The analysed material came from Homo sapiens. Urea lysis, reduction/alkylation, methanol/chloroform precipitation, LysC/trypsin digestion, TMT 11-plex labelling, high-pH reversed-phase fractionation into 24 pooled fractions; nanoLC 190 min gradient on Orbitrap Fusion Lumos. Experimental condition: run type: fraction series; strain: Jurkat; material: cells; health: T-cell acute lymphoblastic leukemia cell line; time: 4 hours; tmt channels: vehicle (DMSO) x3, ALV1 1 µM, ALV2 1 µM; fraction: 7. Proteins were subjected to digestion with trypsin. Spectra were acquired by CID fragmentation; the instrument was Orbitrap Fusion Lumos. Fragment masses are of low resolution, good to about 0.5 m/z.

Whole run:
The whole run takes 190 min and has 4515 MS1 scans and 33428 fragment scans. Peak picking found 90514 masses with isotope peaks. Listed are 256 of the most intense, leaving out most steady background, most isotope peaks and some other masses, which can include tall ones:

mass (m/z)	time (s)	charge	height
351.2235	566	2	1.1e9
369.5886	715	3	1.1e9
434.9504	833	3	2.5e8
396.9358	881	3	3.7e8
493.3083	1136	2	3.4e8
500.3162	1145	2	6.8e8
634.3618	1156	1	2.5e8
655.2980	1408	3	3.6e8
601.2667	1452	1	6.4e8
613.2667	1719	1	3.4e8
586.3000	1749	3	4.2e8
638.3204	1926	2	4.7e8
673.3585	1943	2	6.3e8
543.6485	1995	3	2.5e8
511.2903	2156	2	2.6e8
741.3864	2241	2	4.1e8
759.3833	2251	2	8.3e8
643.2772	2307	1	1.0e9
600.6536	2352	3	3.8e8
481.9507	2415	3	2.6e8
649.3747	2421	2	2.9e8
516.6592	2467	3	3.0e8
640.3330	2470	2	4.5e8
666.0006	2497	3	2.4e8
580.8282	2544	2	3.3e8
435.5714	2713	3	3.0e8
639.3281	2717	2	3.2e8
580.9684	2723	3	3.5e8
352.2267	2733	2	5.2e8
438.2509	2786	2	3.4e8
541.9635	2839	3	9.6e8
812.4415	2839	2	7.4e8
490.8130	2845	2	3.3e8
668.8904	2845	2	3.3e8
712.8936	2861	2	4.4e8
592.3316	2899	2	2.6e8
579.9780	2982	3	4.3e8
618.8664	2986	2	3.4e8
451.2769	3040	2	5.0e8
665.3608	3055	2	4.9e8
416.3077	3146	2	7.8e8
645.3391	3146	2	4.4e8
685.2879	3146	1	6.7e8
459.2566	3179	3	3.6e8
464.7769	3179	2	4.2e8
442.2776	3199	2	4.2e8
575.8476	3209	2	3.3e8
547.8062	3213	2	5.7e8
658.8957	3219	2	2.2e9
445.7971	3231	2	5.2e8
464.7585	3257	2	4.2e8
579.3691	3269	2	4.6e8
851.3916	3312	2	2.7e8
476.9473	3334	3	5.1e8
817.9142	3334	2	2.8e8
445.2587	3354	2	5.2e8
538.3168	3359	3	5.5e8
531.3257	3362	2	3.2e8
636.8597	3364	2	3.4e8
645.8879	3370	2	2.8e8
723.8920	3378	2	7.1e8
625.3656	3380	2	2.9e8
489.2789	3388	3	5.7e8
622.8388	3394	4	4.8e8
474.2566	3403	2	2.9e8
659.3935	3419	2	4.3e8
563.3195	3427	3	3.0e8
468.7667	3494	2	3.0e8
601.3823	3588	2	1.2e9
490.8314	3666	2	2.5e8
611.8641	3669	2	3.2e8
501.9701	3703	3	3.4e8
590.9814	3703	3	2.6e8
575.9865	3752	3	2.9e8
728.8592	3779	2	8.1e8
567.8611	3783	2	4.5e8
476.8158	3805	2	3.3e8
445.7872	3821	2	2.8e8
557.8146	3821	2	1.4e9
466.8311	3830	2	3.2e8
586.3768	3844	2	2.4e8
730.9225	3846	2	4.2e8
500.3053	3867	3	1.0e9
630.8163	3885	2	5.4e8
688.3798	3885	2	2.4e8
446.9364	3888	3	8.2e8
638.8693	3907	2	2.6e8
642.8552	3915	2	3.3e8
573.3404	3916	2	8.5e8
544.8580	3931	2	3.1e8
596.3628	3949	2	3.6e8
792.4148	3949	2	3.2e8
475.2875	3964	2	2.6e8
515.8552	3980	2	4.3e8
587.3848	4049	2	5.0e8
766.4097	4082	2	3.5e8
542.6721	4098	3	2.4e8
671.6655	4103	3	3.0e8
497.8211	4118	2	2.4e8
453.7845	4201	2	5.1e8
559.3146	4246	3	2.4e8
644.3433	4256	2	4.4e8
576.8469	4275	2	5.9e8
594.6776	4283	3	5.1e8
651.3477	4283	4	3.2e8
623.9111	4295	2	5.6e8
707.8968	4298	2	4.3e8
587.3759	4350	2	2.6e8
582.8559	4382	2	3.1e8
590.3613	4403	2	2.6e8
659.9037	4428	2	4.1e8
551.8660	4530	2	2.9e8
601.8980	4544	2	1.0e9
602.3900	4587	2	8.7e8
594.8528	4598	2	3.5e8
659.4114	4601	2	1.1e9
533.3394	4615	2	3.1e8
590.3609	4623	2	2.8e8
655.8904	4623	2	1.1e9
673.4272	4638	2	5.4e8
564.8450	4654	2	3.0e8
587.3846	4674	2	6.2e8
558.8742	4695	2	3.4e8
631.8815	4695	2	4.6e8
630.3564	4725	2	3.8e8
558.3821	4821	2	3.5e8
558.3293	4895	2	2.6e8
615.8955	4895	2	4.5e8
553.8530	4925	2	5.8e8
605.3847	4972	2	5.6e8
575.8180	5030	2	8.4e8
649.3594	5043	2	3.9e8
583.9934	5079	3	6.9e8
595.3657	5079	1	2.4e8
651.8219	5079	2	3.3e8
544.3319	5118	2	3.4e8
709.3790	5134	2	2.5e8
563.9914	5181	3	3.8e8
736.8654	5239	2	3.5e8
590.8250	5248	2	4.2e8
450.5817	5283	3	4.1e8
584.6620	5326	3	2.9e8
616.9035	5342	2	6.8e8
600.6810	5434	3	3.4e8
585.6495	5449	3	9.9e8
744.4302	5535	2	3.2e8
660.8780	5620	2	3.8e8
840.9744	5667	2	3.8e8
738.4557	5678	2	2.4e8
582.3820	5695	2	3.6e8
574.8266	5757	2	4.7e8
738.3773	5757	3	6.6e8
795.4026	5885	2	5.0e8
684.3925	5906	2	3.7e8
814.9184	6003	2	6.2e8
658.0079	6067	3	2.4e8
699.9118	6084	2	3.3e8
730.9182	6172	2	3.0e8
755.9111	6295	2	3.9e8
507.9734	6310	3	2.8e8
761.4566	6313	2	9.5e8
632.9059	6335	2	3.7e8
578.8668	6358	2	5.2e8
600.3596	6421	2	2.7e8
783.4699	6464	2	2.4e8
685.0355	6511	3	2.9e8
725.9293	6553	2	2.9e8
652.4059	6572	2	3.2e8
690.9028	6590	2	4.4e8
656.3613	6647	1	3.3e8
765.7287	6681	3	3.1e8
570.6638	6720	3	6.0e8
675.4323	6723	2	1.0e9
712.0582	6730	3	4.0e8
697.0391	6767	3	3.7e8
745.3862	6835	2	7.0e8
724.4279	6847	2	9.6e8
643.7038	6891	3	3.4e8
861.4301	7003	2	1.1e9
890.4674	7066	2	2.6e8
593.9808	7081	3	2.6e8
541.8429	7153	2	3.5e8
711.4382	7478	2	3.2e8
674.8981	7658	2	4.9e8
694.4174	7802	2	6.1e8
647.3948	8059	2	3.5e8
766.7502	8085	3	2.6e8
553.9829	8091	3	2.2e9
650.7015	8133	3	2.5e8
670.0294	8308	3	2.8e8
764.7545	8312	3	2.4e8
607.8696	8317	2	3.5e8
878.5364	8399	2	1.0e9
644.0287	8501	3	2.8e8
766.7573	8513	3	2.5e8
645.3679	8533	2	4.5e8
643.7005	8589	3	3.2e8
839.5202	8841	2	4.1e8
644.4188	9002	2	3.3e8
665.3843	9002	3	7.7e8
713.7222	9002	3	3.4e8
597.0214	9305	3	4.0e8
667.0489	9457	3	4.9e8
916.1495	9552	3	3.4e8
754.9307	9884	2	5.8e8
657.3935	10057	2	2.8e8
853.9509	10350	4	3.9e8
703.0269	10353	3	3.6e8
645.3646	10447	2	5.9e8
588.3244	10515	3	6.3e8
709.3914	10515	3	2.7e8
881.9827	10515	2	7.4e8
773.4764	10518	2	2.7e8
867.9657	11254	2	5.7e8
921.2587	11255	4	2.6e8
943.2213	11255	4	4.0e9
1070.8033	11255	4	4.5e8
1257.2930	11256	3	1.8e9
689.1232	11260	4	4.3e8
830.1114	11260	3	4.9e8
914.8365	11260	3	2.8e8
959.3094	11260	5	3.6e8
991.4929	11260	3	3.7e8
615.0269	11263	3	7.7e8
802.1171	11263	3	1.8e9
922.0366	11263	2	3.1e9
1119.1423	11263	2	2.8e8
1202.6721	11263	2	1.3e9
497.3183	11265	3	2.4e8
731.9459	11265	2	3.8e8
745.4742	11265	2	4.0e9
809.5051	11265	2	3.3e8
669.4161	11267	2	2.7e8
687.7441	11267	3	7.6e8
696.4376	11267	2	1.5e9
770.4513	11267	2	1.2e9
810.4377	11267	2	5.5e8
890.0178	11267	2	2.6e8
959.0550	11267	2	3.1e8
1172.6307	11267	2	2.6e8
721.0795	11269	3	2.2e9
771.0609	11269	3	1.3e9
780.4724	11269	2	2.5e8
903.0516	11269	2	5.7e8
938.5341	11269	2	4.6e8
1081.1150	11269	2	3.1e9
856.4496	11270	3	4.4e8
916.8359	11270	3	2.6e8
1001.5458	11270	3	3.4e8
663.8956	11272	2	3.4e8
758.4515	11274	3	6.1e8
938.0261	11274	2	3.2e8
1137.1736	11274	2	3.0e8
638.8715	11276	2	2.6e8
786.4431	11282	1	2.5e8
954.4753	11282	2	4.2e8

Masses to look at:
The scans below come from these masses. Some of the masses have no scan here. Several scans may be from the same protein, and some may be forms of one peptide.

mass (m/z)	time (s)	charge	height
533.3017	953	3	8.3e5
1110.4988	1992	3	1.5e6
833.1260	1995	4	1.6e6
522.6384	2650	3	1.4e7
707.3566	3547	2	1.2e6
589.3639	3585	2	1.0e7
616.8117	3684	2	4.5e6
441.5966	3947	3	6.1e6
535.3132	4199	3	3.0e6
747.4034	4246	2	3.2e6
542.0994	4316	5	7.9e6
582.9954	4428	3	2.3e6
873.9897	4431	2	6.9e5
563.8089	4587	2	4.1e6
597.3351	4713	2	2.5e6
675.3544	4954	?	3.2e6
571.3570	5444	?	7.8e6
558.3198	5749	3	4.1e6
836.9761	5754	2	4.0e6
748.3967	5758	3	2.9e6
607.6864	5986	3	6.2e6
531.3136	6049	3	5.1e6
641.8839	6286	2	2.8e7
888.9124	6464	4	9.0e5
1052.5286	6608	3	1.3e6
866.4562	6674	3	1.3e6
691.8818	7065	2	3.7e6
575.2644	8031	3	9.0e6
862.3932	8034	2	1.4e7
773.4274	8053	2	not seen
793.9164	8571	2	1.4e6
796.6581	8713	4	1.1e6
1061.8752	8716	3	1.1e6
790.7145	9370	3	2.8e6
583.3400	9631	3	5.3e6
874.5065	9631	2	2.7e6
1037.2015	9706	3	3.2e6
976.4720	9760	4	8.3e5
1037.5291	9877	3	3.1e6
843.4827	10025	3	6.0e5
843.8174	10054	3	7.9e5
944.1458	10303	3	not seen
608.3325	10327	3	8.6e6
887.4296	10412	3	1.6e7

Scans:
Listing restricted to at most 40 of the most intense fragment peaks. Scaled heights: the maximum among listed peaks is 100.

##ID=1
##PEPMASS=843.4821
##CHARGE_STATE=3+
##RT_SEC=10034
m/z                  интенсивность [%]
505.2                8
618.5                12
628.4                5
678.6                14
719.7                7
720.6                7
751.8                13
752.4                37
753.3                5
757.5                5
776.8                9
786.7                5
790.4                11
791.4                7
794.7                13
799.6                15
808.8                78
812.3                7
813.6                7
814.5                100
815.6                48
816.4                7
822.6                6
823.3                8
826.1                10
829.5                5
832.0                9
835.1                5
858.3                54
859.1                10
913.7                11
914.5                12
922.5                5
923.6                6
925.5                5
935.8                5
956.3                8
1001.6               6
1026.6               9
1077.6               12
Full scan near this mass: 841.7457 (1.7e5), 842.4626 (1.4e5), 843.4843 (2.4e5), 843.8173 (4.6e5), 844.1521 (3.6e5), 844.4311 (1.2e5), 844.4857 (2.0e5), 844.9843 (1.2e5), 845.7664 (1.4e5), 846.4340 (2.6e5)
Fragment ions: y2 505.2 | y3 618.5 | b10^2 678.6 | b11^2 or y11^2 751.8 | b12-H2O^2 799.6 | b12^2 808.8 | b5 812.3 | y5 814.5 | y5 isotope 815.6 | b13^2 858.3 | y6 913.7 | b6 925.5 | b15^2 956.3 | y7 or b7 1026.6 | b17^2 1077.6
Top hit: (tmt)-IHFGQITSNQM(ox)LVPVIEK(tmt)
Assignment confidence: 99%
Also possible: -

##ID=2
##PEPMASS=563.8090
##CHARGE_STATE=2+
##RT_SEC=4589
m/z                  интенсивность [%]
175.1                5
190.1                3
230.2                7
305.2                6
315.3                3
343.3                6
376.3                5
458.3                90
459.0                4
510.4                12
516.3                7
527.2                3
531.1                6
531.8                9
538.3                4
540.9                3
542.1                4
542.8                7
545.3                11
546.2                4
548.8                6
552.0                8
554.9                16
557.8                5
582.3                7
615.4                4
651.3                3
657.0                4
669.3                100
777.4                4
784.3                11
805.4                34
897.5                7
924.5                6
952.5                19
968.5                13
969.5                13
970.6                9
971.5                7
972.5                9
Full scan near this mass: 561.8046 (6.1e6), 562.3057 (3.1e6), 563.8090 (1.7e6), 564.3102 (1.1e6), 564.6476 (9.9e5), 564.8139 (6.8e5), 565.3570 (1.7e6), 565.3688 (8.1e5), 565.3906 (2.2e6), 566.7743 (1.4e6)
Fragment ions: y1 175.1 | y2-NH3 305.2 | a1 315.3 | b1 343.3 | b2 458.3 | b3-H2O 527.2 | b3 545.3 | b3 isotope 546.2 | precursor-H2O^2 554.9 | y4 582.3 | y5-H2O 651.3 | y5 669.3 | a5 777.4 | y6 784.3 | b5 805.4 | a6 924.5 | b6 952.5
Top hit: (tmt)-LDSPYFR
Assignment confidence: 99%
Also possible: -

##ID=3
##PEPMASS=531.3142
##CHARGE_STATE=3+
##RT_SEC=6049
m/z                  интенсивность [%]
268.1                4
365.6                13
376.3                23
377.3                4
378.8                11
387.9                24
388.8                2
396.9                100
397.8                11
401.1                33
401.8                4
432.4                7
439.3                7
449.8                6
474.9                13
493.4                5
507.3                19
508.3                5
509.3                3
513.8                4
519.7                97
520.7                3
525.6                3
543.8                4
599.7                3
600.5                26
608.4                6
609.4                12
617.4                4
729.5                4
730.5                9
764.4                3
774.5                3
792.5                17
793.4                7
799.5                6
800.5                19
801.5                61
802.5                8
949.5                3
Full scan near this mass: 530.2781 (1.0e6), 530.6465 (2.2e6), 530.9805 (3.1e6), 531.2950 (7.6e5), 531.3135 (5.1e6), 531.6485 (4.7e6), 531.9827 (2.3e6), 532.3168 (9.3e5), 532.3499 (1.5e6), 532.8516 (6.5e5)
Fragment ions: nothing assigned
Top hit: no confident match

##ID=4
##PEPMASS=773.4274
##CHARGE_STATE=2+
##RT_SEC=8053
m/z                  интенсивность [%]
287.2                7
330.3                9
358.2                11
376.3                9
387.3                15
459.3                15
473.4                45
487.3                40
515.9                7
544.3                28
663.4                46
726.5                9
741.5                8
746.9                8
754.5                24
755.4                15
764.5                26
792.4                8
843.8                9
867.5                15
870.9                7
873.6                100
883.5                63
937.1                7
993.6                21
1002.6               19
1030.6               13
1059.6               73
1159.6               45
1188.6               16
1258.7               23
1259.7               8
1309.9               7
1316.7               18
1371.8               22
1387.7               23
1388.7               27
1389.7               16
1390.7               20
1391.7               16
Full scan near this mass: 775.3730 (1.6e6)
Fragment ions: b1 287.2 | a2 330.3 | b2 358.2 | y3 387.3 | a3 459.3 | b3 487.3 | b4 544.3 | y5 663.4 | a6 726.5 | b6 754.5 | b6 isotope 755.4 | precursor-H2O^2 764.5 | y6 792.4 | b7 883.5 | y8 1002.6 | b8 1030.6 | y9 1059.6 | b9 1159.6 | y10 1188.6 | b10 1258.7 | y11 1259.7 | b11 1371.8
Top hit: (tmt)-GAEGPIEFEVLR
Assignment confidence: 99%
Also possible: -

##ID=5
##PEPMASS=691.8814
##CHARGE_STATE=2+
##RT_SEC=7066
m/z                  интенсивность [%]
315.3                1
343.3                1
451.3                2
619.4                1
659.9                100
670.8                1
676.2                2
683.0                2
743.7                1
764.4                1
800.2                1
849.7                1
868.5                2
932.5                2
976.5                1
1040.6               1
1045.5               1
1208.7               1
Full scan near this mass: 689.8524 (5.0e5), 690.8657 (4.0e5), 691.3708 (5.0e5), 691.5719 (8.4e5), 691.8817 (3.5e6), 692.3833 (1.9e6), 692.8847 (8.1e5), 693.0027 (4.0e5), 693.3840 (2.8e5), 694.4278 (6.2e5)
Fragment ions: a1 315.3 | b1 343.3 | y3 451.3 | b3 619.4 | precursor-H2O^2 683.0 | b6 932.5 | b8 1208.7
Top hit: (tmt)-IM(ox)EAIELYR
Assignment confidence: 90%
Also possible: -

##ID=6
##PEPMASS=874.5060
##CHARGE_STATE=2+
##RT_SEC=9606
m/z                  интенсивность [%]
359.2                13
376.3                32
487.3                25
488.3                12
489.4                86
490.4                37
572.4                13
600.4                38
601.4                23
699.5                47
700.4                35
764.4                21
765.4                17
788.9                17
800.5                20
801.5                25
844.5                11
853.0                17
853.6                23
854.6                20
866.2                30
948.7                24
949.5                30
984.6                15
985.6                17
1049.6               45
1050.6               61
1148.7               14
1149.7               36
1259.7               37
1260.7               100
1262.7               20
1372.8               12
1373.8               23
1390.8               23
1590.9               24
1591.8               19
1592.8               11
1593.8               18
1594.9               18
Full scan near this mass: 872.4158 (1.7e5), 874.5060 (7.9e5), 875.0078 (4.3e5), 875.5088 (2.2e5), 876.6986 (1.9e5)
Fragment ions: b1 359.2 | y1 376.3 | b2 487.3 | y2 489.4 | y2 isotope 490.4 | a3 572.4 | b3 600.4 | b4 699.5 | y4 764.4 | b5 800.5 | b6-H2O 853.6 | y6 948.7 | b7 984.6 | y7 1049.6 | y8 1148.7 | b9 1259.7 | b10 1372.8
Top hit: (tmt)-EQLVTALC(cam)DIK(tmt)
Assignment confidence: 99%
Also possible: -

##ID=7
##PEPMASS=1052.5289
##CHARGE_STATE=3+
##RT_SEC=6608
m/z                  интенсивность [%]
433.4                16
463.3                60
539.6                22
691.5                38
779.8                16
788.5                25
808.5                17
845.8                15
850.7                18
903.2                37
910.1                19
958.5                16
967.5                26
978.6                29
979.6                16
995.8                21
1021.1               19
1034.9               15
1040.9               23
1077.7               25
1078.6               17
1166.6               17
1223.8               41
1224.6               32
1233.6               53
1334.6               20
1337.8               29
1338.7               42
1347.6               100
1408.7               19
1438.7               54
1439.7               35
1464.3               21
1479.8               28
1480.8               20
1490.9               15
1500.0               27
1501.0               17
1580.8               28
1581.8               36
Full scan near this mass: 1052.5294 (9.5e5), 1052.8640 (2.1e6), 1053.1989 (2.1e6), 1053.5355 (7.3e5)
Fragment ions: b7^2 433.4 | y2 463.3 | b9^2 539.6 | y4 691.5 | y13^2 788.5 | b6 808.5 | b15-H2O^2 850.7 | b16^2 903.2 | y16^2 910.1 | b8 978.6 | b8 isotope 979.6 | b18^2 995.8 | b9 1077.7 | b9 isotope 1078.6 | y9 1166.6 | y10 1223.8 | y10 isotope 1224.6 | y11-NH3 1334.6 | b11 1337.8 | b25^2 1347.6 | b12 1408.7 | y12 1438.7 | y12 isotope 1439.7 | b13 1479.8 | b13 isotope 1480.8 | b14 1580.8
Top hit: (tmt)-PGPQAQGLVMEAATHSQGDGSTDLDSK(tmt)
Assignment confidence: 99%
Also possible: -

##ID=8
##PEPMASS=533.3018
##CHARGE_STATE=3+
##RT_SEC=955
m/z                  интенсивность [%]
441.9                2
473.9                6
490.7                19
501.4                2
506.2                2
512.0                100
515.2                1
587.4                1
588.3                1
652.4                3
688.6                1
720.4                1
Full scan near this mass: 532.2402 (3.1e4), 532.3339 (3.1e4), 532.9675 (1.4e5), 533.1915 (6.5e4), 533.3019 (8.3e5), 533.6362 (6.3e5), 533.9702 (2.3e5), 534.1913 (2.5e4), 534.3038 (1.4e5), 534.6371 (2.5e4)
Fragment ions: b4^2 473.9 | y6^2 506.2 | y3 652.4
Top hit: (tmt)-K(tmt)PM(ox)DM(ox)EK(tmt)
Assignment confidence: 90%
Also possible: -

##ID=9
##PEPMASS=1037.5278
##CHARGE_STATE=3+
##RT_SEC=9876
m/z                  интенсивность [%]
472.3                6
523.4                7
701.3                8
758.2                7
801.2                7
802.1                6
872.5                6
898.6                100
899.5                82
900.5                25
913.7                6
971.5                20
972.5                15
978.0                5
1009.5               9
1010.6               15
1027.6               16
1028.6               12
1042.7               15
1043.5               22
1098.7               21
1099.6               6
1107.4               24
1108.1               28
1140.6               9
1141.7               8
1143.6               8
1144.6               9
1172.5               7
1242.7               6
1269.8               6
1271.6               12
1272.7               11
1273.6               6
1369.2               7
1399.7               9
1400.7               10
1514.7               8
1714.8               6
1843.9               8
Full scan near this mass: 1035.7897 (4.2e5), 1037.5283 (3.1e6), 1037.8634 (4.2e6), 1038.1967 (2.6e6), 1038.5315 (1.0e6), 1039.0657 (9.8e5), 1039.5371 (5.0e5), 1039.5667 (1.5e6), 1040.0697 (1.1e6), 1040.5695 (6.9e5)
Fragment ions: b2 472.3 | y2 523.4 | b5 701.3 | b14^2 801.2 | b7 872.5 | y5 898.6 | b8 971.5 | b8 isotope 972.5 | y6-H2O 1009.5 | y6-NH3 1010.6 | y6 1027.6 | y6 isotope 1028.6 | b18^2 or b9 1042.7 | b19^2 1107.4 | y7 1140.6 | y7 isotope 1141.7 | b10 1143.6 | b11 1271.6 | b11 isotope 1272.7 | b12 1399.7
Top hit: (tmt)-IEGGN(deam)GNVATQQNSLEQLEPDYFK(tmt)
Assignment confidence: 95%
Also possible: -

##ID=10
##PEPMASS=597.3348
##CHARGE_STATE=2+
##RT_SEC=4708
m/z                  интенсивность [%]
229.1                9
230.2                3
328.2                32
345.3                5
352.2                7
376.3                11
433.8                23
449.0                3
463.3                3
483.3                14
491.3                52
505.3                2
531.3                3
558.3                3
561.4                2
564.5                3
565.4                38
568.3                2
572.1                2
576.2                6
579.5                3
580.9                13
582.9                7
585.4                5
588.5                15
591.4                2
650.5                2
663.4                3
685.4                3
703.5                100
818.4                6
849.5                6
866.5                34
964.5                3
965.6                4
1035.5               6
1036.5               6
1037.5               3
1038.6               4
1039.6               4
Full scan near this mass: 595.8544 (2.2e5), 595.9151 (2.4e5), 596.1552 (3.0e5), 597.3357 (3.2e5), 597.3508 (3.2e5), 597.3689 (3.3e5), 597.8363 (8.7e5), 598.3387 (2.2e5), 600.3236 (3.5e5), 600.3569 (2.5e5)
Fragment ions: b2 229.1 | y4^2 352.2 | y1 376.3 | a4 463.3 | y6^2 483.3 | b4 491.3 | y3 588.5 | y4-H2O 685.4 | y4 703.5 | y6 965.6
Top hit: DIFDDLVK(tmt)
Assignment confidence: 95%
Also possible: -

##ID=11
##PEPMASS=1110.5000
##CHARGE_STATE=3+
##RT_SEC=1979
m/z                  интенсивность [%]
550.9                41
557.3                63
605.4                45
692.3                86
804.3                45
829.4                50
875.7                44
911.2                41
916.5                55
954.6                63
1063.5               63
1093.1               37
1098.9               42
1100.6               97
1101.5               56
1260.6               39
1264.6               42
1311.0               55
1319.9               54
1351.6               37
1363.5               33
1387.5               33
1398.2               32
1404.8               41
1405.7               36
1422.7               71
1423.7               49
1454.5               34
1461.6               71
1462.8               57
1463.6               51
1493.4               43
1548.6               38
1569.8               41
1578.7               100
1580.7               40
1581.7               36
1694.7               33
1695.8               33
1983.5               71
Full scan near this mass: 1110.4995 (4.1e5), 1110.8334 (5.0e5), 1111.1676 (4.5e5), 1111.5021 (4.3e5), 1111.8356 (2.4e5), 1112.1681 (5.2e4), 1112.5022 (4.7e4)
Fragment ions: y10^2 550.9 | b3 557.3 | y5 605.4 | y6 692.3 | b5 804.3 | y7 829.4 | y17^2 875.7 | y18^2 911.2 | y8 916.5 | y19^2 954.6 | b8 1063.5 | y10 1100.6 | y10 isotope 1101.5 | y11 1260.6 | b10 1264.6 | b25^2 1319.9 | b11 1351.6 | b26^2 1363.5 | y28^2 1387.5 | y13 1404.8 | y13 isotope 1405.7 | b12 1422.7 | b12 isotope 1423.7 | y14 1461.6 | y14 isotope 1462.8 | y30^2 1493.4 | y15 1548.6 | b30^2 1578.7 | b14 1580.7 | b14 isotope 1581.7 | b15 1694.7 | b15 isotope 1695.8
Top hit: (tmt)-DVLSC(cam)TGTSNSASANSSGGSC(cam)PSSHSSLTER
Assignment confidence: 99%
Also possible: -

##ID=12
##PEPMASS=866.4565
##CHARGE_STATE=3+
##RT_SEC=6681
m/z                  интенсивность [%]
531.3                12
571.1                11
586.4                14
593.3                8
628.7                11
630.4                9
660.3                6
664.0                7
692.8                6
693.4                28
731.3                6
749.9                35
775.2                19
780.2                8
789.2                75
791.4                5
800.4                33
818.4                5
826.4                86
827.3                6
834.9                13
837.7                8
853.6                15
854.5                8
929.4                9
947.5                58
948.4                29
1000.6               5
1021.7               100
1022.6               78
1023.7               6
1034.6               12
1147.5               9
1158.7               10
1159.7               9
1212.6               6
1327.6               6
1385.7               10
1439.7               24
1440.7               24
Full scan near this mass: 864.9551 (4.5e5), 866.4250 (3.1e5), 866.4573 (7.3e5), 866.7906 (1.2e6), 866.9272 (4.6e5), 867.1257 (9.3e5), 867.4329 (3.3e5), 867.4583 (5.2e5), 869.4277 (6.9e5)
Fragment ions: b3 531.3 | b4 660.3 | b12^2 664.0 | y14^2 693.4 | b5 731.3 | b14^2 789.2 | b6-H2O 800.4 | b6 818.4 | y17^2 826.4 | b15^2 837.7 | y8 853.6 | y8 isotope 854.5 | b7-H2O 929.4 | b7 947.5 | b7 isotope 948.4 | y10 1021.7 | y10 isotope 1022.6 | y11 1158.7 | b10 1212.6 | y14 1385.7 | b13 1439.7 | b13 isotope 1440.7
Top hit: (tmt)-GEDEASEPPAGGLHPAPLQLGLGR
Assignment confidence: 90%
Also possible: -

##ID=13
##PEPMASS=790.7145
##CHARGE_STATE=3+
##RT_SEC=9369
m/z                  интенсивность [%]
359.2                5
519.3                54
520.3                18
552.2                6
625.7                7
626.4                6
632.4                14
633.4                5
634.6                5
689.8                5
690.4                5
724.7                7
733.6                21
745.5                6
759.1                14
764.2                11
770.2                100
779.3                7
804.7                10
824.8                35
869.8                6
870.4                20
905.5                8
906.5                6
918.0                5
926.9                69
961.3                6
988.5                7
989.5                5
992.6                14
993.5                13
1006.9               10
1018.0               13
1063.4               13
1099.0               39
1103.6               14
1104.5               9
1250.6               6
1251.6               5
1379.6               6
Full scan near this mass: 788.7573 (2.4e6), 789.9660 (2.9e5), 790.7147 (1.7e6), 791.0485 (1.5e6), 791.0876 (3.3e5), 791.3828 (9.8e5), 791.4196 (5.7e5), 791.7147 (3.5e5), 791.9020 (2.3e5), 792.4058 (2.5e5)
Fragment ions: y3 359.2 | y4 519.3 | y4 isotope 520.3 | y5 632.4 | y5 isotope 633.4 | b10^2 689.8 | b11^2 733.6 | y6 745.5 | y7 905.5 | y7 isotope 906.5 | b14^2 926.9 | b7 988.5 | b7 isotope 989.5 | y8 992.6 | b15^2 1006.9 | b16^2 1063.4 | b8 1103.6 | b8 isotope 1104.5 | b9 1250.6 | b9 isotope 1251.6
Top hit: (tmt)-SIQEDGEDFQSC(cam)LIC(cam)IAR
Assignment confidence: 99%
Also possible: -

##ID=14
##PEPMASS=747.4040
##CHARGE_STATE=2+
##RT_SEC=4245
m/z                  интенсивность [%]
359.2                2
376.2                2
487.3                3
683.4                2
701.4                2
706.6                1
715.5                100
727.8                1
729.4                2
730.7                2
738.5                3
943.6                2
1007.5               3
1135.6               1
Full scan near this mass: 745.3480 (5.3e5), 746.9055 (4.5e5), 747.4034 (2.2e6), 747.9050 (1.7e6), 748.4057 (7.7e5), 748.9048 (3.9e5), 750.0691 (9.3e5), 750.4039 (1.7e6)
Fragment ions: b1 359.2 | b2 487.3 | b4 683.4 | precursor-H2O^2 738.5 | y9 1007.5 | y10 1135.6
Top hit: (tmt)-EQPVFAM(ox)TGLR
Assignment confidence: 55%
Also possible: (tmt)-EQWK(tmt)EC(cam)R (confidence 35%)
The evidence is split between these peptides.

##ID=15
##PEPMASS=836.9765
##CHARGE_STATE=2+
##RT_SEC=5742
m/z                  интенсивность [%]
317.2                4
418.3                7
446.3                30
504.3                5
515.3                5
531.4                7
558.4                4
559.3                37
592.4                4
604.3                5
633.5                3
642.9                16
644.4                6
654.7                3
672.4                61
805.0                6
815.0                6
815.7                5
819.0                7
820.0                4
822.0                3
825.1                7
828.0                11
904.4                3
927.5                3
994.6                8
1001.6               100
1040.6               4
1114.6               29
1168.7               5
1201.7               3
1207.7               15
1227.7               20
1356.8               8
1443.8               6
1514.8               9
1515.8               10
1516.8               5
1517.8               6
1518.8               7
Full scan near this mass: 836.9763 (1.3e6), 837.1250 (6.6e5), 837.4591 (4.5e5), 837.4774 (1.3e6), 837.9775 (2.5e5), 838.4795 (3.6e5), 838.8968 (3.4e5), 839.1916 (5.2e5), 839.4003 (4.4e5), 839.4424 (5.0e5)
Fragment ions: b1 317.2 | b2 446.3 | a3 531.4 | b3 559.3 | y6 633.5 | a4 644.4 | b4 672.4 | precursor-H2O^2 828.0 | y9 904.4 | b7 927.5 | y10 1001.6 | b8 1040.6 | y11 1114.6 | b9 1168.7 | y12 1227.7 | y13 1356.8
Top hit: (tmt)-SEILPASLQSATAR
Assignment confidence: 99%
Also possible: -

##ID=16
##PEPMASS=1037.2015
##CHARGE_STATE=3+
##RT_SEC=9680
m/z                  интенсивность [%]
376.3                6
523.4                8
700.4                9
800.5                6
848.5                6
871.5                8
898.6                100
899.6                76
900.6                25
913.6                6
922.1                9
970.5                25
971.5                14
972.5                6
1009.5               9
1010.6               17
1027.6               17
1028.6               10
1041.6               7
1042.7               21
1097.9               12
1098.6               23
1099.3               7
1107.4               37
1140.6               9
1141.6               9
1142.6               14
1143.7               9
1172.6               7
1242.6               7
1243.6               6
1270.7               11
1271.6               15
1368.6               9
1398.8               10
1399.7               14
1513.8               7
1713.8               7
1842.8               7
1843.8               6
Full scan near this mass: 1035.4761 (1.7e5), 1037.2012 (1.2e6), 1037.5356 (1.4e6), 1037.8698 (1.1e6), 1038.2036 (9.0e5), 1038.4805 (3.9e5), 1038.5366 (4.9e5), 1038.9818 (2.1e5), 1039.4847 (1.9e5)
Compared with scan 9, this peptide measures about 0.98 Da lighter. Shared peaks include scan 9's y2, y5, y6 and y7.
Fragment ions: y1 376.3 | y2 523.4 | b5 700.4 | b14^2 800.5 | b7 871.5 | y5 898.6 | b8 970.5 | b8 isotope 971.5 | y6-H2O 1009.5 | y6-NH3 1010.6 | y6 1027.6 | y6 isotope 1028.6 | b9 1041.6 | y7 1140.6 | b10 1142.6 | b10 isotope 1143.7 | b11 1270.7 | b12 1398.8
Top hit: (tmt)-IEGGNGNVATQQNSLEQLEPDYFK(tmt)
Assignment confidence: 99%
Also possible: -

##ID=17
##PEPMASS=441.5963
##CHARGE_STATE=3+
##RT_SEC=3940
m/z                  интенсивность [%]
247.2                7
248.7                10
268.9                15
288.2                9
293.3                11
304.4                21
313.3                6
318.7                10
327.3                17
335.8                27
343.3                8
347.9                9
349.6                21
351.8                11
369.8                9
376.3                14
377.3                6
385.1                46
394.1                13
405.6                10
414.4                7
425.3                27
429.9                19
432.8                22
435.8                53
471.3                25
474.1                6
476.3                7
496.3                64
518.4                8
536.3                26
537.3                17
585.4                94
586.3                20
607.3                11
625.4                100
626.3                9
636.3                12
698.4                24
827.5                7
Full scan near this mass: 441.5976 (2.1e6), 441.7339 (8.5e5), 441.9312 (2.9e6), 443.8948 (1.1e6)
Fragment ions: y6^3 247.2 | y4^2 248.7 | y2 288.2 | y5-H2O^2 304.4 | y5^2 313.3 | b1 343.3 | b4^2 349.6 | y6^2 369.8 | b5^2 414.4 | y3 425.3 | precursor-H2O^3 435.8 | b2 471.3 | y4 496.3 | b7^2 518.4 | b3 585.4 | b3 isotope 586.3 | y5-H2O 607.3 | y5 625.4 | y5 isotope 626.3 | b4 698.4 | b5 827.5
Top hit: (tmt)-LQNIEAHLR
Assignment confidence: 99%
Also possible: -

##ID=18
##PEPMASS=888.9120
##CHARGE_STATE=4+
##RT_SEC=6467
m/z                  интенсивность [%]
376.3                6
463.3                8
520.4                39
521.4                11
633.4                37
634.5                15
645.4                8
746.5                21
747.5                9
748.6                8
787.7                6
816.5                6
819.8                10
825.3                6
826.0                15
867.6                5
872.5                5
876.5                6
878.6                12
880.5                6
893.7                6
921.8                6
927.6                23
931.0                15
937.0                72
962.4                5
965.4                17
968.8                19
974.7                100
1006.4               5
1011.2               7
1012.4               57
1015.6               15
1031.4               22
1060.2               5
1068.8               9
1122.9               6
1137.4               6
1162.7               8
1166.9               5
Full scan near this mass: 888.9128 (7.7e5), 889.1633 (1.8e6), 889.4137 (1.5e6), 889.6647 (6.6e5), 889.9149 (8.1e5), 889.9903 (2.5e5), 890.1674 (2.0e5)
Fragment ions: y1 376.3 | y2 463.3 | y3 520.4 | y3 isotope 521.4 | y4 633.4 | y4 isotope 634.5 | y5 746.5 | y5 isotope 747.5 | y6 893.7 | b17^2 1011.2 | b18^2 1068.8 | y18^2 1122.9
Top hit: (tmt)-ADEESDSQMSPSHSSTDDHSNWFIIGSK(tmt)
Assignment confidence: 99%
Also possible: -

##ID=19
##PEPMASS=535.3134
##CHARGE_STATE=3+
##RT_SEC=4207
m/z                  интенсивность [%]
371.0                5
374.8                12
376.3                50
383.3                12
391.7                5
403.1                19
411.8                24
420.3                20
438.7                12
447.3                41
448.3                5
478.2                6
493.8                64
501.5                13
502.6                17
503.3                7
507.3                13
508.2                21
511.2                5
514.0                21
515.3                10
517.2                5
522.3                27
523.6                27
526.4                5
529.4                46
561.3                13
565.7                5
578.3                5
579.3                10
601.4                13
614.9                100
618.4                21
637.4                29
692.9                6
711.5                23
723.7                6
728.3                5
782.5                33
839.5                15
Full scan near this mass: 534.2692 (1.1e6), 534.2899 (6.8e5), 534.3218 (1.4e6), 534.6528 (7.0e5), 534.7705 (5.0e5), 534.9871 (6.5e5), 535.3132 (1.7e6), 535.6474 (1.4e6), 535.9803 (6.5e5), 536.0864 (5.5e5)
Fragment ions: y1 376.3 | b6^2 391.7 | b7^2 420.3 | y2 447.3 | y2 isotope 448.3 | b8^2 493.8 | b9^2 522.3 | precursor-H2O^3 529.4 | y3 561.3 | y4-NH3 601.4 | b11^2 614.9 | y4 618.4 | b5 711.5 | b6 782.5 | b7 839.5
Top hit: (tmt)-LSAPLAGM(ox)GNAK(tmt)
Assignment confidence: 99%
Also possible: -

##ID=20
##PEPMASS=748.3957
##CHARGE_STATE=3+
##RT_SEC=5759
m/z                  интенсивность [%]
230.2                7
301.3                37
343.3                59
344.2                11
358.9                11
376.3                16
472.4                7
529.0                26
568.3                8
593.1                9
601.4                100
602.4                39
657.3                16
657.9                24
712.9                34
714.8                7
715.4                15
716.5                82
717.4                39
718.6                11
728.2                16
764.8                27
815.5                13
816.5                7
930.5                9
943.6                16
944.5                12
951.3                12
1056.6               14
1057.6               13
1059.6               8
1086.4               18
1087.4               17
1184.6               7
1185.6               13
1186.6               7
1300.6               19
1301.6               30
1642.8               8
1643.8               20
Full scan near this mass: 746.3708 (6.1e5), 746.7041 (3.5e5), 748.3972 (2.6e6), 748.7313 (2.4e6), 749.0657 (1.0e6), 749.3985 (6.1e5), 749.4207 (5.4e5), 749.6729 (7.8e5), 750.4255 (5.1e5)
Fragment ions: y3^2 301.3 | b1 343.3 | y4^2 358.9 | y1 376.3 | b6^2 472.4 | b7^2 529.0 | b3 568.3 | b8^2 593.1 | y3 601.4 | y3 isotope 602.4 | b9^2 657.3 | y4 716.5 | y4 isotope 717.4 | b11^2 764.8 | y5 or b5 815.5 | y6 930.5 | b6 943.6 | b6 isotope 944.5 | y14^2 951.3 | b7 1056.6 | y7 1059.6 | b8 1184.6 | y9 1300.6 | b12 1642.8
Top hit: (tmt)-IPQC(cam)SQLQEDVDPQK(tmt)
Assignment confidence: 99%
Also possible: -

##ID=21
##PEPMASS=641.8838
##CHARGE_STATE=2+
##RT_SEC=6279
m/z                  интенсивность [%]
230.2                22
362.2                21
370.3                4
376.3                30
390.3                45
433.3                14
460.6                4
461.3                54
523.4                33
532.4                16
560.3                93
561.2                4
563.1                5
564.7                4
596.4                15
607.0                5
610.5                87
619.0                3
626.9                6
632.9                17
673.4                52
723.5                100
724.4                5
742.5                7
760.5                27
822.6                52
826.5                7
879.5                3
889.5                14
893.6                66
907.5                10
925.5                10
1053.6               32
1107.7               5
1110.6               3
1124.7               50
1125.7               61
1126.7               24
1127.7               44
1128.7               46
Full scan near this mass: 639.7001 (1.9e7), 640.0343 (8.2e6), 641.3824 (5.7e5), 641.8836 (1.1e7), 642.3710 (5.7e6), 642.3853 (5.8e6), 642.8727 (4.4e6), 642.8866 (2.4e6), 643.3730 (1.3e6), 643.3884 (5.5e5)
Fragment ions: a1 362.2 | y1 376.3 | b1 390.3 | a2 433.3 | b2 461.3 | y2 523.4 | a3 532.4 | b3 560.3 | b3 isotope 561.2 | y3 610.5 | precursor-H2O^2 632.9 | b4 673.4 | y4 723.5 | y4 isotope 724.4 | b5-H2O 742.5 | b5 760.5 | y5 822.6 | a6 879.5 | b6-H2O 889.5 | y6 893.6 | b6 907.5
Top hit: (tmt)-C(cam)AVLSFK(tmt)
Assignment confidence: 99%
Also possible: -

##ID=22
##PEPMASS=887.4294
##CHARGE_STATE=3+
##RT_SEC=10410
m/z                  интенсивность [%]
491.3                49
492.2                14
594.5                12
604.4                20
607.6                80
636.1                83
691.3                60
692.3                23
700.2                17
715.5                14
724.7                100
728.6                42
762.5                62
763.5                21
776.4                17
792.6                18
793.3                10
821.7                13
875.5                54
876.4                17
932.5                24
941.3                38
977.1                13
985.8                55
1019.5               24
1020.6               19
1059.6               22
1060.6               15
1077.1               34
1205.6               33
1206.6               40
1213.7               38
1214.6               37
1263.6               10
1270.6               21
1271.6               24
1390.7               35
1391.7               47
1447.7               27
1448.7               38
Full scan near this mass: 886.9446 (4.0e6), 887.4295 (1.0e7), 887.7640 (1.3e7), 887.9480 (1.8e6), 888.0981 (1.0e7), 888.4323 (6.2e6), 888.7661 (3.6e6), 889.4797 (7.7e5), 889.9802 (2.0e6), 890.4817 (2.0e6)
Fragment ions: y5 491.3 | y5 isotope 492.2 | y6 604.4 | y13^2 607.6 | y14^2 636.1 | y7 691.3 | y7 isotope 692.3 | y15^2 700.2 | y16^2 728.6 | y8 762.5 | y8 isotope 763.5 | b4 776.4 | b13-H2O^2 792.6 | y17^2 821.7 | y9 875.5 | y9 isotope 876.4 | b6 932.5 | b17^2 985.8 | b7 1019.5 | b7 isotope 1020.6 | y11 1059.6 | y11 isotope 1060.6 | b8 1205.6 | y13 1213.7 | y14 1270.6 | b10 1390.7 | b11 1447.7
Top hit: (tmt)-WC(cam)AEVGSWGQGPGPSIASLGSDGR
Assignment confidence: 99%
Also possible: -

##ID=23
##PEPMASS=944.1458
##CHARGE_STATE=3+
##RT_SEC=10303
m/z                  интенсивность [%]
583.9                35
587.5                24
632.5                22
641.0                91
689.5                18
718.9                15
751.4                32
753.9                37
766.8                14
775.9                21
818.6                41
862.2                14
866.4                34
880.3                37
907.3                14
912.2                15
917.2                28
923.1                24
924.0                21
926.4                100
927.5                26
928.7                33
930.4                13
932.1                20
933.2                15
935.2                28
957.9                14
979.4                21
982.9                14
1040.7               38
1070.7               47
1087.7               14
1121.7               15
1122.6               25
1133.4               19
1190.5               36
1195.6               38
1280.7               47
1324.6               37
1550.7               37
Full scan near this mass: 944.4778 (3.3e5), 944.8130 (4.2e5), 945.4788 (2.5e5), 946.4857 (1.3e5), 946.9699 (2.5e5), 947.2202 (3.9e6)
Fragment ions: b6^2 583.9 | b1 587.5 | b7^2 641.0 | b8^2 689.5 | y6 751.4 | b9^2 753.9 | y13-H2O^2 766.8 | y13^2 775.9 | b10^2 818.6 | b11^2 862.2 | y7 866.4 | b12^2 926.4 | y8 979.4 | b13^2 982.9 | b14^2 1040.7 | y19^2 1122.6 | y10 1195.6 | b7 1280.7 | y11 1324.6 | y13 1550.7
Top hit: (tmt)-K(tmt)PGMFFNPEESELDLT(fo)YGNR
Assignment confidence: 80%
Also possible: other (confidence 20%)

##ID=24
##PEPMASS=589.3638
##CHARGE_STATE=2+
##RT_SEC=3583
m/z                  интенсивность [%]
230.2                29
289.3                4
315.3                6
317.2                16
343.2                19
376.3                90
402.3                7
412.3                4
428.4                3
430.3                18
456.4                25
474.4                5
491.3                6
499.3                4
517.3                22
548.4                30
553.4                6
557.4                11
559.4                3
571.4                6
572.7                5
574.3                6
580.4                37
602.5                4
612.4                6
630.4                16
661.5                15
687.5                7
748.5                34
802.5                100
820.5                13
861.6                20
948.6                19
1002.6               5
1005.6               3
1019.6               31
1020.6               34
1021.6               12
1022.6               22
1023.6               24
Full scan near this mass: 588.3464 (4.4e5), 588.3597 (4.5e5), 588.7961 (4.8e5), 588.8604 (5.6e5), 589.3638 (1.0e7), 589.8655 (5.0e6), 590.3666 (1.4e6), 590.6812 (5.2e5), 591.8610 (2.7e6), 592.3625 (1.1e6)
Fragment ions: a1 289.3 | b1 317.2 | y1 376.3 | a2 402.3 | b2-H2O 412.3 | b2 430.3 | y2-NH3 474.4 | y2 491.3 | b3-H2O 499.3 | b3 517.3 | y3 548.4 | precursor-H2O^2 580.4 | a4 602.5 | b4-H2O 612.4 | b4 630.4 | y4 661.5 | b5 687.5 | y5 748.5 | b6 802.5 | y6 861.6
Top hit: (tmt)-SLSLGDK(tmt)
Assignment confidence: 99%
Also possible: -

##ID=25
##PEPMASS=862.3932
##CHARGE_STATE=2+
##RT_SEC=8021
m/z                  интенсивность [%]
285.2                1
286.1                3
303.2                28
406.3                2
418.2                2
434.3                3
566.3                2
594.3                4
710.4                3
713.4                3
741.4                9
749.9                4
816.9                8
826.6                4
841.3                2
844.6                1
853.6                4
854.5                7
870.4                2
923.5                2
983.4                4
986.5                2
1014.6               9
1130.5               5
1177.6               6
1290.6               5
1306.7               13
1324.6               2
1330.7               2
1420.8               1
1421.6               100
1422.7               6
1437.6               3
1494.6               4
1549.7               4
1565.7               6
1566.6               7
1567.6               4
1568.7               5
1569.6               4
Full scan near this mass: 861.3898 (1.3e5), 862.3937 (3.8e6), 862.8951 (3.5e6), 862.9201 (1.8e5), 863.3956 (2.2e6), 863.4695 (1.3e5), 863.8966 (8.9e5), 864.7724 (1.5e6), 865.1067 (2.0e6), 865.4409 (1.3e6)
Fragment ions: y2-H2O 285.2 | y2-NH3 286.1 | y2 303.2 | a2 406.3 | y3 418.2 | b2 434.3 | a3 566.3 | b3 594.3 | y5 710.4 | a4 713.4 | b4 741.4 | a5 826.6 | precursor-H2O^2 853.6 | b5 854.5 | y6 870.4 | y7 983.4 | a6 986.5 | b6 1014.6 | y8 1130.5 | b7 1177.6 | y9 1290.6 | b8 1306.7 | b9 1421.6 | b9 isotope 1422.7 | y10 1437.6 | b10 1549.7
Top hit: (tmt)-GFC(cam)FLC(cam)YEDQR
Assignment confidence: 99%
Also possible: -

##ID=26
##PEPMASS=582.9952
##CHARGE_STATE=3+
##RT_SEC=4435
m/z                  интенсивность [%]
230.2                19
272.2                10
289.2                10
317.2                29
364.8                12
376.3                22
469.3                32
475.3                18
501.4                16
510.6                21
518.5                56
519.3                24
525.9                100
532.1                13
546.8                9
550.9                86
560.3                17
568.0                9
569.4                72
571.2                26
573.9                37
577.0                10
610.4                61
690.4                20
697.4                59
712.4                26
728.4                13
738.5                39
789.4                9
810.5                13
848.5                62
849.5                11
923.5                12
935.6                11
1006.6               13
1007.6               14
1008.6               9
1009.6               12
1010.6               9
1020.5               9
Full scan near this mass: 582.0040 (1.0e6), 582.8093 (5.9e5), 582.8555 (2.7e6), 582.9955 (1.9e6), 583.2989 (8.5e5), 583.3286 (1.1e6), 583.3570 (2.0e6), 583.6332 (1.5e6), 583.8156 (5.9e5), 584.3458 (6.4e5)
Fragment ions: y2 272.2 | a1 289.2 | b1 317.2 | b8^2 469.3 | b3 501.4 | y9^2 518.5 | b9^2 525.9 | y10^2 546.8 | b10-H2O^2 560.3 | b10^2 569.4 | precursor-H2O^3 577.0 | y5 610.4 | y6 697.4 | b6 712.4 | b13^2 738.5 | y7 810.5
Top hit: (tmt)-SPSPGGPQLSPQLPR
Assignment confidence: 99%
Also possible: -

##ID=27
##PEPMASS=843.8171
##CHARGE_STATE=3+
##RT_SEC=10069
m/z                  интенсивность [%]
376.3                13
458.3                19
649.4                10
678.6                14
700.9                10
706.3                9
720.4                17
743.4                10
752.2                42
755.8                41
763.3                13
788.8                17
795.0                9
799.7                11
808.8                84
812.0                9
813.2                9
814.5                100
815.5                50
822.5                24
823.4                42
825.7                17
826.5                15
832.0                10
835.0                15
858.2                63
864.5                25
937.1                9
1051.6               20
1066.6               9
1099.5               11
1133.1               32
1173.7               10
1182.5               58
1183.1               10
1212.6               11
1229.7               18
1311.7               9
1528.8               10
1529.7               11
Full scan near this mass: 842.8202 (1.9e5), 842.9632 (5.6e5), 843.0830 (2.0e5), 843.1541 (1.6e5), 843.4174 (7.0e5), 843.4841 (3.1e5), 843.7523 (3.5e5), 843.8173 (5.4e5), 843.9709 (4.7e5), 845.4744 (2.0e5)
Fragment ions: y1 376.3 | b10^2 678.6 | y11^2 or b11^2 752.2 | b12^2 808.8 | y5 814.5 | y5 isotope 815.5 | b13^2 858.2 | y8 1173.7
Top hit: (tmt)-IHFGQITSNQM(ox)LVPVIEK(tmt) isolated at M+1
Assignment confidence: 60%
Also possible: other (confidence 40%)

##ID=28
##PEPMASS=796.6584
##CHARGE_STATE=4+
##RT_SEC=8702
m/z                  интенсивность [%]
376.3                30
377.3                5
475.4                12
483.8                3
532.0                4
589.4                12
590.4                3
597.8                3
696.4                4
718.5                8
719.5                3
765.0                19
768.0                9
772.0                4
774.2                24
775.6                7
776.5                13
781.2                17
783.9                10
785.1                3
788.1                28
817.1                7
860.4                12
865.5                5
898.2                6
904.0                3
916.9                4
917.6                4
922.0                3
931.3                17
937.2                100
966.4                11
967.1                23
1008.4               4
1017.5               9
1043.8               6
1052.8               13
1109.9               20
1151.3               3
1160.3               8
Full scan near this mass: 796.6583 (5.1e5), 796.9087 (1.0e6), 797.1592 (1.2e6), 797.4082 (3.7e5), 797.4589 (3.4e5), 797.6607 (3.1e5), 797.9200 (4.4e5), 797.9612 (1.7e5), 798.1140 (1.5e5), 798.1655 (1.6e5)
Fragment ions: y1 376.3 | y1 isotope 377.3 | y2 475.4 | y6^2 483.8 | y3 589.4 | y3 isotope 590.4 | y4 718.5 | y4 isotope 719.5 | b14^2 860.4 | y5 865.5 | b15^2 916.9 | b24^3 937.2 | y6 or b16^2 966.4 | b17^2 1017.5 | b18^2 1052.8 | b19^2 1109.9 | b20^2 1160.3
Top hit: (tmt)-DGQMLPGEDEPLHALVTANTM(ox)ENVK(tmt)
Assignment confidence: 99%
Also possible: -

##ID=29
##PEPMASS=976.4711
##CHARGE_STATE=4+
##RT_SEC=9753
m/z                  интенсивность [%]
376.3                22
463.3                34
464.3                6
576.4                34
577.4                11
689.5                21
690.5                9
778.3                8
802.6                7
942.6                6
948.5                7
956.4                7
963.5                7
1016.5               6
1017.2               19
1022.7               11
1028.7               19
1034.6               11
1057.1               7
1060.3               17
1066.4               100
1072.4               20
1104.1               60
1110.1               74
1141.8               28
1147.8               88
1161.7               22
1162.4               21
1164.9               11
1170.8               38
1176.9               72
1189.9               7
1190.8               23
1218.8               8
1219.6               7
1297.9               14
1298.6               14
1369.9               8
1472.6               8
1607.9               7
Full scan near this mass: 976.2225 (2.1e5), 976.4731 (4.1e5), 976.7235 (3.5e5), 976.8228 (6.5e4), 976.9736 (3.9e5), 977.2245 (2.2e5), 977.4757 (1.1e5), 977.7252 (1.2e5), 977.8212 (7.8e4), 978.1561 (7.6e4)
Fragment ions: y1 376.3 | y2 463.3 | y2 isotope 464.3 | y3 576.4 | y3 isotope 577.4 | y4 689.5 | y4 isotope 690.5 | y5 802.6 | y20^2 1066.4 | b17^2 1161.7 | y9 1164.9 | b18^2 1189.9 | b19^2 1218.8 | b21^2 1297.9 | b23^2 1369.9
Top hit: (tmt)-EC(cam)ENC(cam)DC(cam)LQGFQLTHSLGGGTGSGM(ox)GTLLISK(tmt) isolated at M+1
Assignment confidence: 85%
Also possible: other (confidence 15%)

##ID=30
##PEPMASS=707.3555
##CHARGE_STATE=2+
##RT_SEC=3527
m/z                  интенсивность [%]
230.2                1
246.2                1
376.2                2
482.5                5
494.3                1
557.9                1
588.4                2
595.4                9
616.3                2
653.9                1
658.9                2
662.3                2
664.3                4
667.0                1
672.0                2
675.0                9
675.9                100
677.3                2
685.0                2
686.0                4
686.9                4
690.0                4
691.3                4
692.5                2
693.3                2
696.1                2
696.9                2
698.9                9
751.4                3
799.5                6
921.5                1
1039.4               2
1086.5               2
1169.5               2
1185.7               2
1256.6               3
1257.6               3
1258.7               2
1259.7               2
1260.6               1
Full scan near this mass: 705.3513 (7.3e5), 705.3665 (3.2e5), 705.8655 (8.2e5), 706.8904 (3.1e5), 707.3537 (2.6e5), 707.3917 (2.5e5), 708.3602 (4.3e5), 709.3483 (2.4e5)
Fragment ions: y2 246.2 | y6 675.9
Top hit: (tmt)-YTPM(ox)FGPEAR
Assignment confidence: 65%
Also possible: other (confidence 35%)

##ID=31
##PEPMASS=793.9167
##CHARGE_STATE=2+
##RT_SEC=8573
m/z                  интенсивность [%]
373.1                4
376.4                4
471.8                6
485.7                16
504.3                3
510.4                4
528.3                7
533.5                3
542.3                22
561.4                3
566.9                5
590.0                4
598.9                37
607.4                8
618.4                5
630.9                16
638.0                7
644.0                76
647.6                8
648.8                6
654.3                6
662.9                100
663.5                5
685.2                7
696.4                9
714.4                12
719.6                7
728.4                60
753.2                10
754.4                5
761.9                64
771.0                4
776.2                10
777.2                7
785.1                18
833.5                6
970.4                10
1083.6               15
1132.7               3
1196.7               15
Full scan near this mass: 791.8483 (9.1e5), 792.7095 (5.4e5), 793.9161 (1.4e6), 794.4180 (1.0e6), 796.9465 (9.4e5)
Fragment ions: b6^2 485.7 | y4 504.3 | b7^2 542.3 | b8^2 598.9 | b9^2 662.9 | b10^2 728.4 | precursor-H2O^2 785.1 | b5 833.5 | b6 970.4 | b7 1083.6 | b8 1196.7
Top hit: (tmt)-DVM(ox)QNHLLQML
Assignment confidence: 99%
Also possible: -

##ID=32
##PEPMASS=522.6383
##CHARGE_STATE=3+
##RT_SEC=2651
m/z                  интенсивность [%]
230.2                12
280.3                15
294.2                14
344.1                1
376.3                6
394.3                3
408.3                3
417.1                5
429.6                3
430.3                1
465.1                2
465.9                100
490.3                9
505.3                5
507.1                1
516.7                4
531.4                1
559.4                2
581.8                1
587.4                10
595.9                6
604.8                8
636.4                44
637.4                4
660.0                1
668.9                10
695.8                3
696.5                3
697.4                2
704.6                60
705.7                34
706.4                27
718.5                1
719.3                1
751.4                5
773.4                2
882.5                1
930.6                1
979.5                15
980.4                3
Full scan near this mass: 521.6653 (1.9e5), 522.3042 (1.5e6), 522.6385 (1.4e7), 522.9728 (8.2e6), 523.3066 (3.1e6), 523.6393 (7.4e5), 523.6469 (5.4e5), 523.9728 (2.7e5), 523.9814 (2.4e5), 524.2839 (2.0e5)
Fragment ions: b1^2 294.2 | b3^2 408.3 | b4^2 465.9 | y6^2 490.3 | y2 505.3 | precursor-H2O^3 516.7 | b1 587.4 | b6^2 595.9 | y3 636.4 | y3 isotope 637.4 | y4 751.4 | y5 882.5 | b4 930.6 | y6 979.5 | y6 isotope 980.4
Top hit: (tmt)-K(tmt)PMDMEK(tmt)
Assignment confidence: 99%
Also possible: -

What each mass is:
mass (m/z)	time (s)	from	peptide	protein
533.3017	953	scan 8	(tmt)-K(tmt)PM(ox)DM(ox)EK(tmt)	PBRM1
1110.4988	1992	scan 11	(tmt)-DVLSC(cam)TGTSNSASANSSGGSC(cam)PSSHSSLTER	NCOA1
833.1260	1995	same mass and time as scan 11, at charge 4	(tmt)-DVLSC(cam)TGTSNSASANSSGGSC(cam)PSSHSSLTER	NCOA1
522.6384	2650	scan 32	(tmt)-K(tmt)PMDMEK(tmt)	PBRM1
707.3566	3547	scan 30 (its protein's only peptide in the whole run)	(tmt)-YTPM(ox)FGPEAR (uncertain)	SMPD4, if the peptide is right (rests on one peptide)
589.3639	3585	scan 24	(tmt)-SLSLGDK(tmt)	SYNRG
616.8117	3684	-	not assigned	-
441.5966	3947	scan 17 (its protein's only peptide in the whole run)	(tmt)-LQNIEAHLR	MBIP (rests on one peptide)
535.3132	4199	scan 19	(tmt)-LSAPLAGM(ox)GNAK(tmt)	CLASP2
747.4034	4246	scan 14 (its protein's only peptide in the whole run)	(tmt)-EQPVFAM(ox)TGLR (uncertain)	AGK, if the peptide is right (rests on one peptide)
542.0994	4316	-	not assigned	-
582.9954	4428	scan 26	(tmt)-SPSPGGPQLSPQLPR	NCKAP5L
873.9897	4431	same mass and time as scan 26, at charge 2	(tmt)-SPSPGGPQLSPQLPR	NCKAP5L
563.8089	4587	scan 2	(tmt)-LDSPYFR	FBRSL1
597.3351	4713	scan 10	DIFDDLVK(tmt)	DNAH8
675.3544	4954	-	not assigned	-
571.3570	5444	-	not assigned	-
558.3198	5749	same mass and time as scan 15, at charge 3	(tmt)-SEILPASLQSATAR	NCOA1
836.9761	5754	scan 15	(tmt)-SEILPASLQSATAR	NCOA1
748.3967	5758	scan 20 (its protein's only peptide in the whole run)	(tmt)-IPQC(cam)SQLQEDVDPQK(tmt)	CENPL (rests on one peptide)
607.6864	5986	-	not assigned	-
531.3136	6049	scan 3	not assigned	-
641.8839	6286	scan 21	(tmt)-C(cam)AVLSFK(tmt)	PBRM1
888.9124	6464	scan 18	(tmt)-ADEESDSQMSPSHSSTDDHSNWFIIGSK(tmt)	SUPT20H
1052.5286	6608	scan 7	(tmt)-PGPQAQGLVMEAATHSQGDGSTDLDSK(tmt)	DNMBP
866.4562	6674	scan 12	(tmt)-GEDEASEPPAGGLHPAPLQLGLGR	FBRSL1
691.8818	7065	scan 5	(tmt)-IM(ox)EAIELYR	WDR3
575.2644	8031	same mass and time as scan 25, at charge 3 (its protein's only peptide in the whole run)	(tmt)-GFC(cam)FLC(cam)YEDQR	RBMX2 (rests on one peptide)
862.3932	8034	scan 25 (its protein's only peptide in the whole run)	(tmt)-GFC(cam)FLC(cam)YEDQR	RBMX2 (rests on one peptide)
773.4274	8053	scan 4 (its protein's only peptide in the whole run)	(tmt)-GAEGPIEFEVLR	MAGEE1 (rests on one peptide)
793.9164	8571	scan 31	(tmt)-DVM(ox)QNHLLQML	G6PD
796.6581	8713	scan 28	(tmt)-DGQMLPGEDEPLHALVTANTM(ox)ENVK(tmt)	SF1
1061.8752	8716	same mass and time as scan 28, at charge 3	(tmt)-DGQMLPGEDEPLHALVTANTM(ox)ENVK(tmt)	SF1
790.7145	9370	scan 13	(tmt)-SIQEDGEDFQSC(cam)LIC(cam)IAR	NCOA1
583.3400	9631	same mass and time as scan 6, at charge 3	(tmt)-EQLVTALC(cam)DIK(tmt)	PSMA4
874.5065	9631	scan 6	(tmt)-EQLVTALC(cam)DIK(tmt)	PSMA4
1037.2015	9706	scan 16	(tmt)-IEGGNGNVATQQNSLEQLEPDYFK(tmt)	EBAG9
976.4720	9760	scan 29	(tmt)-EC(cam)ENC(cam)DC(cam)LQGFQLTHSLGGGTGSGM(ox)GTLLISK(tmt) isolated at M+1	TUBB3
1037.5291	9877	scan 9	(tmt)-IEGGN(deam)GNVATQQNSLEQLEPDYFK(tmt)	EBAG9
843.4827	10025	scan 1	(tmt)-IHFGQITSNQM(ox)LVPVIEK(tmt)	WDR3
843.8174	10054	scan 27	(tmt)-IHFGQITSNQM(ox)LVPVIEK(tmt) isolated at M+1 (uncertain)	WDR3, if the peptide is right
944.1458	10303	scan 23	(tmt)-K(tmt)PGMFFNPEESELDLT(fo)YGNR (uncertain)	G6PD, if the peptide is right
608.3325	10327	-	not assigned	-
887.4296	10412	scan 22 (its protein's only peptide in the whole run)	(tmt)-WC(cam)AEVGSWGQGPGPSIASLGSDGR	WDR73 (rests on one peptide)

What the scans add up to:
- Scans 1 and 5: 2 peptides of WD repeat-containing protein 3 (WDR3, Q9UNX4). These scans cover residues 760-768 and 862-879 of its 943 residues. Scan 27 may belong here too.
- Scans 2 and 12: 2 peptides of Fibrosin-1-like protein (FBRSL1, Q9HCM7). These scans cover residues 485-491 and 862-885 of its 1045 residues.
- Scans 8, 21 and 32: 2 peptides of Protein polybromo-1 (PBRM1, Q86U86). These scans cover residues 702-708 and 1233-1239 of its 1689 residues.
- Scans 11, 13 and 15: 3 peptides of Nuclear receptor coactivator 1 (NCOA1, Q15788). These scans cover residues 231-248, 656-686 and 847-860 of its 1441 residues.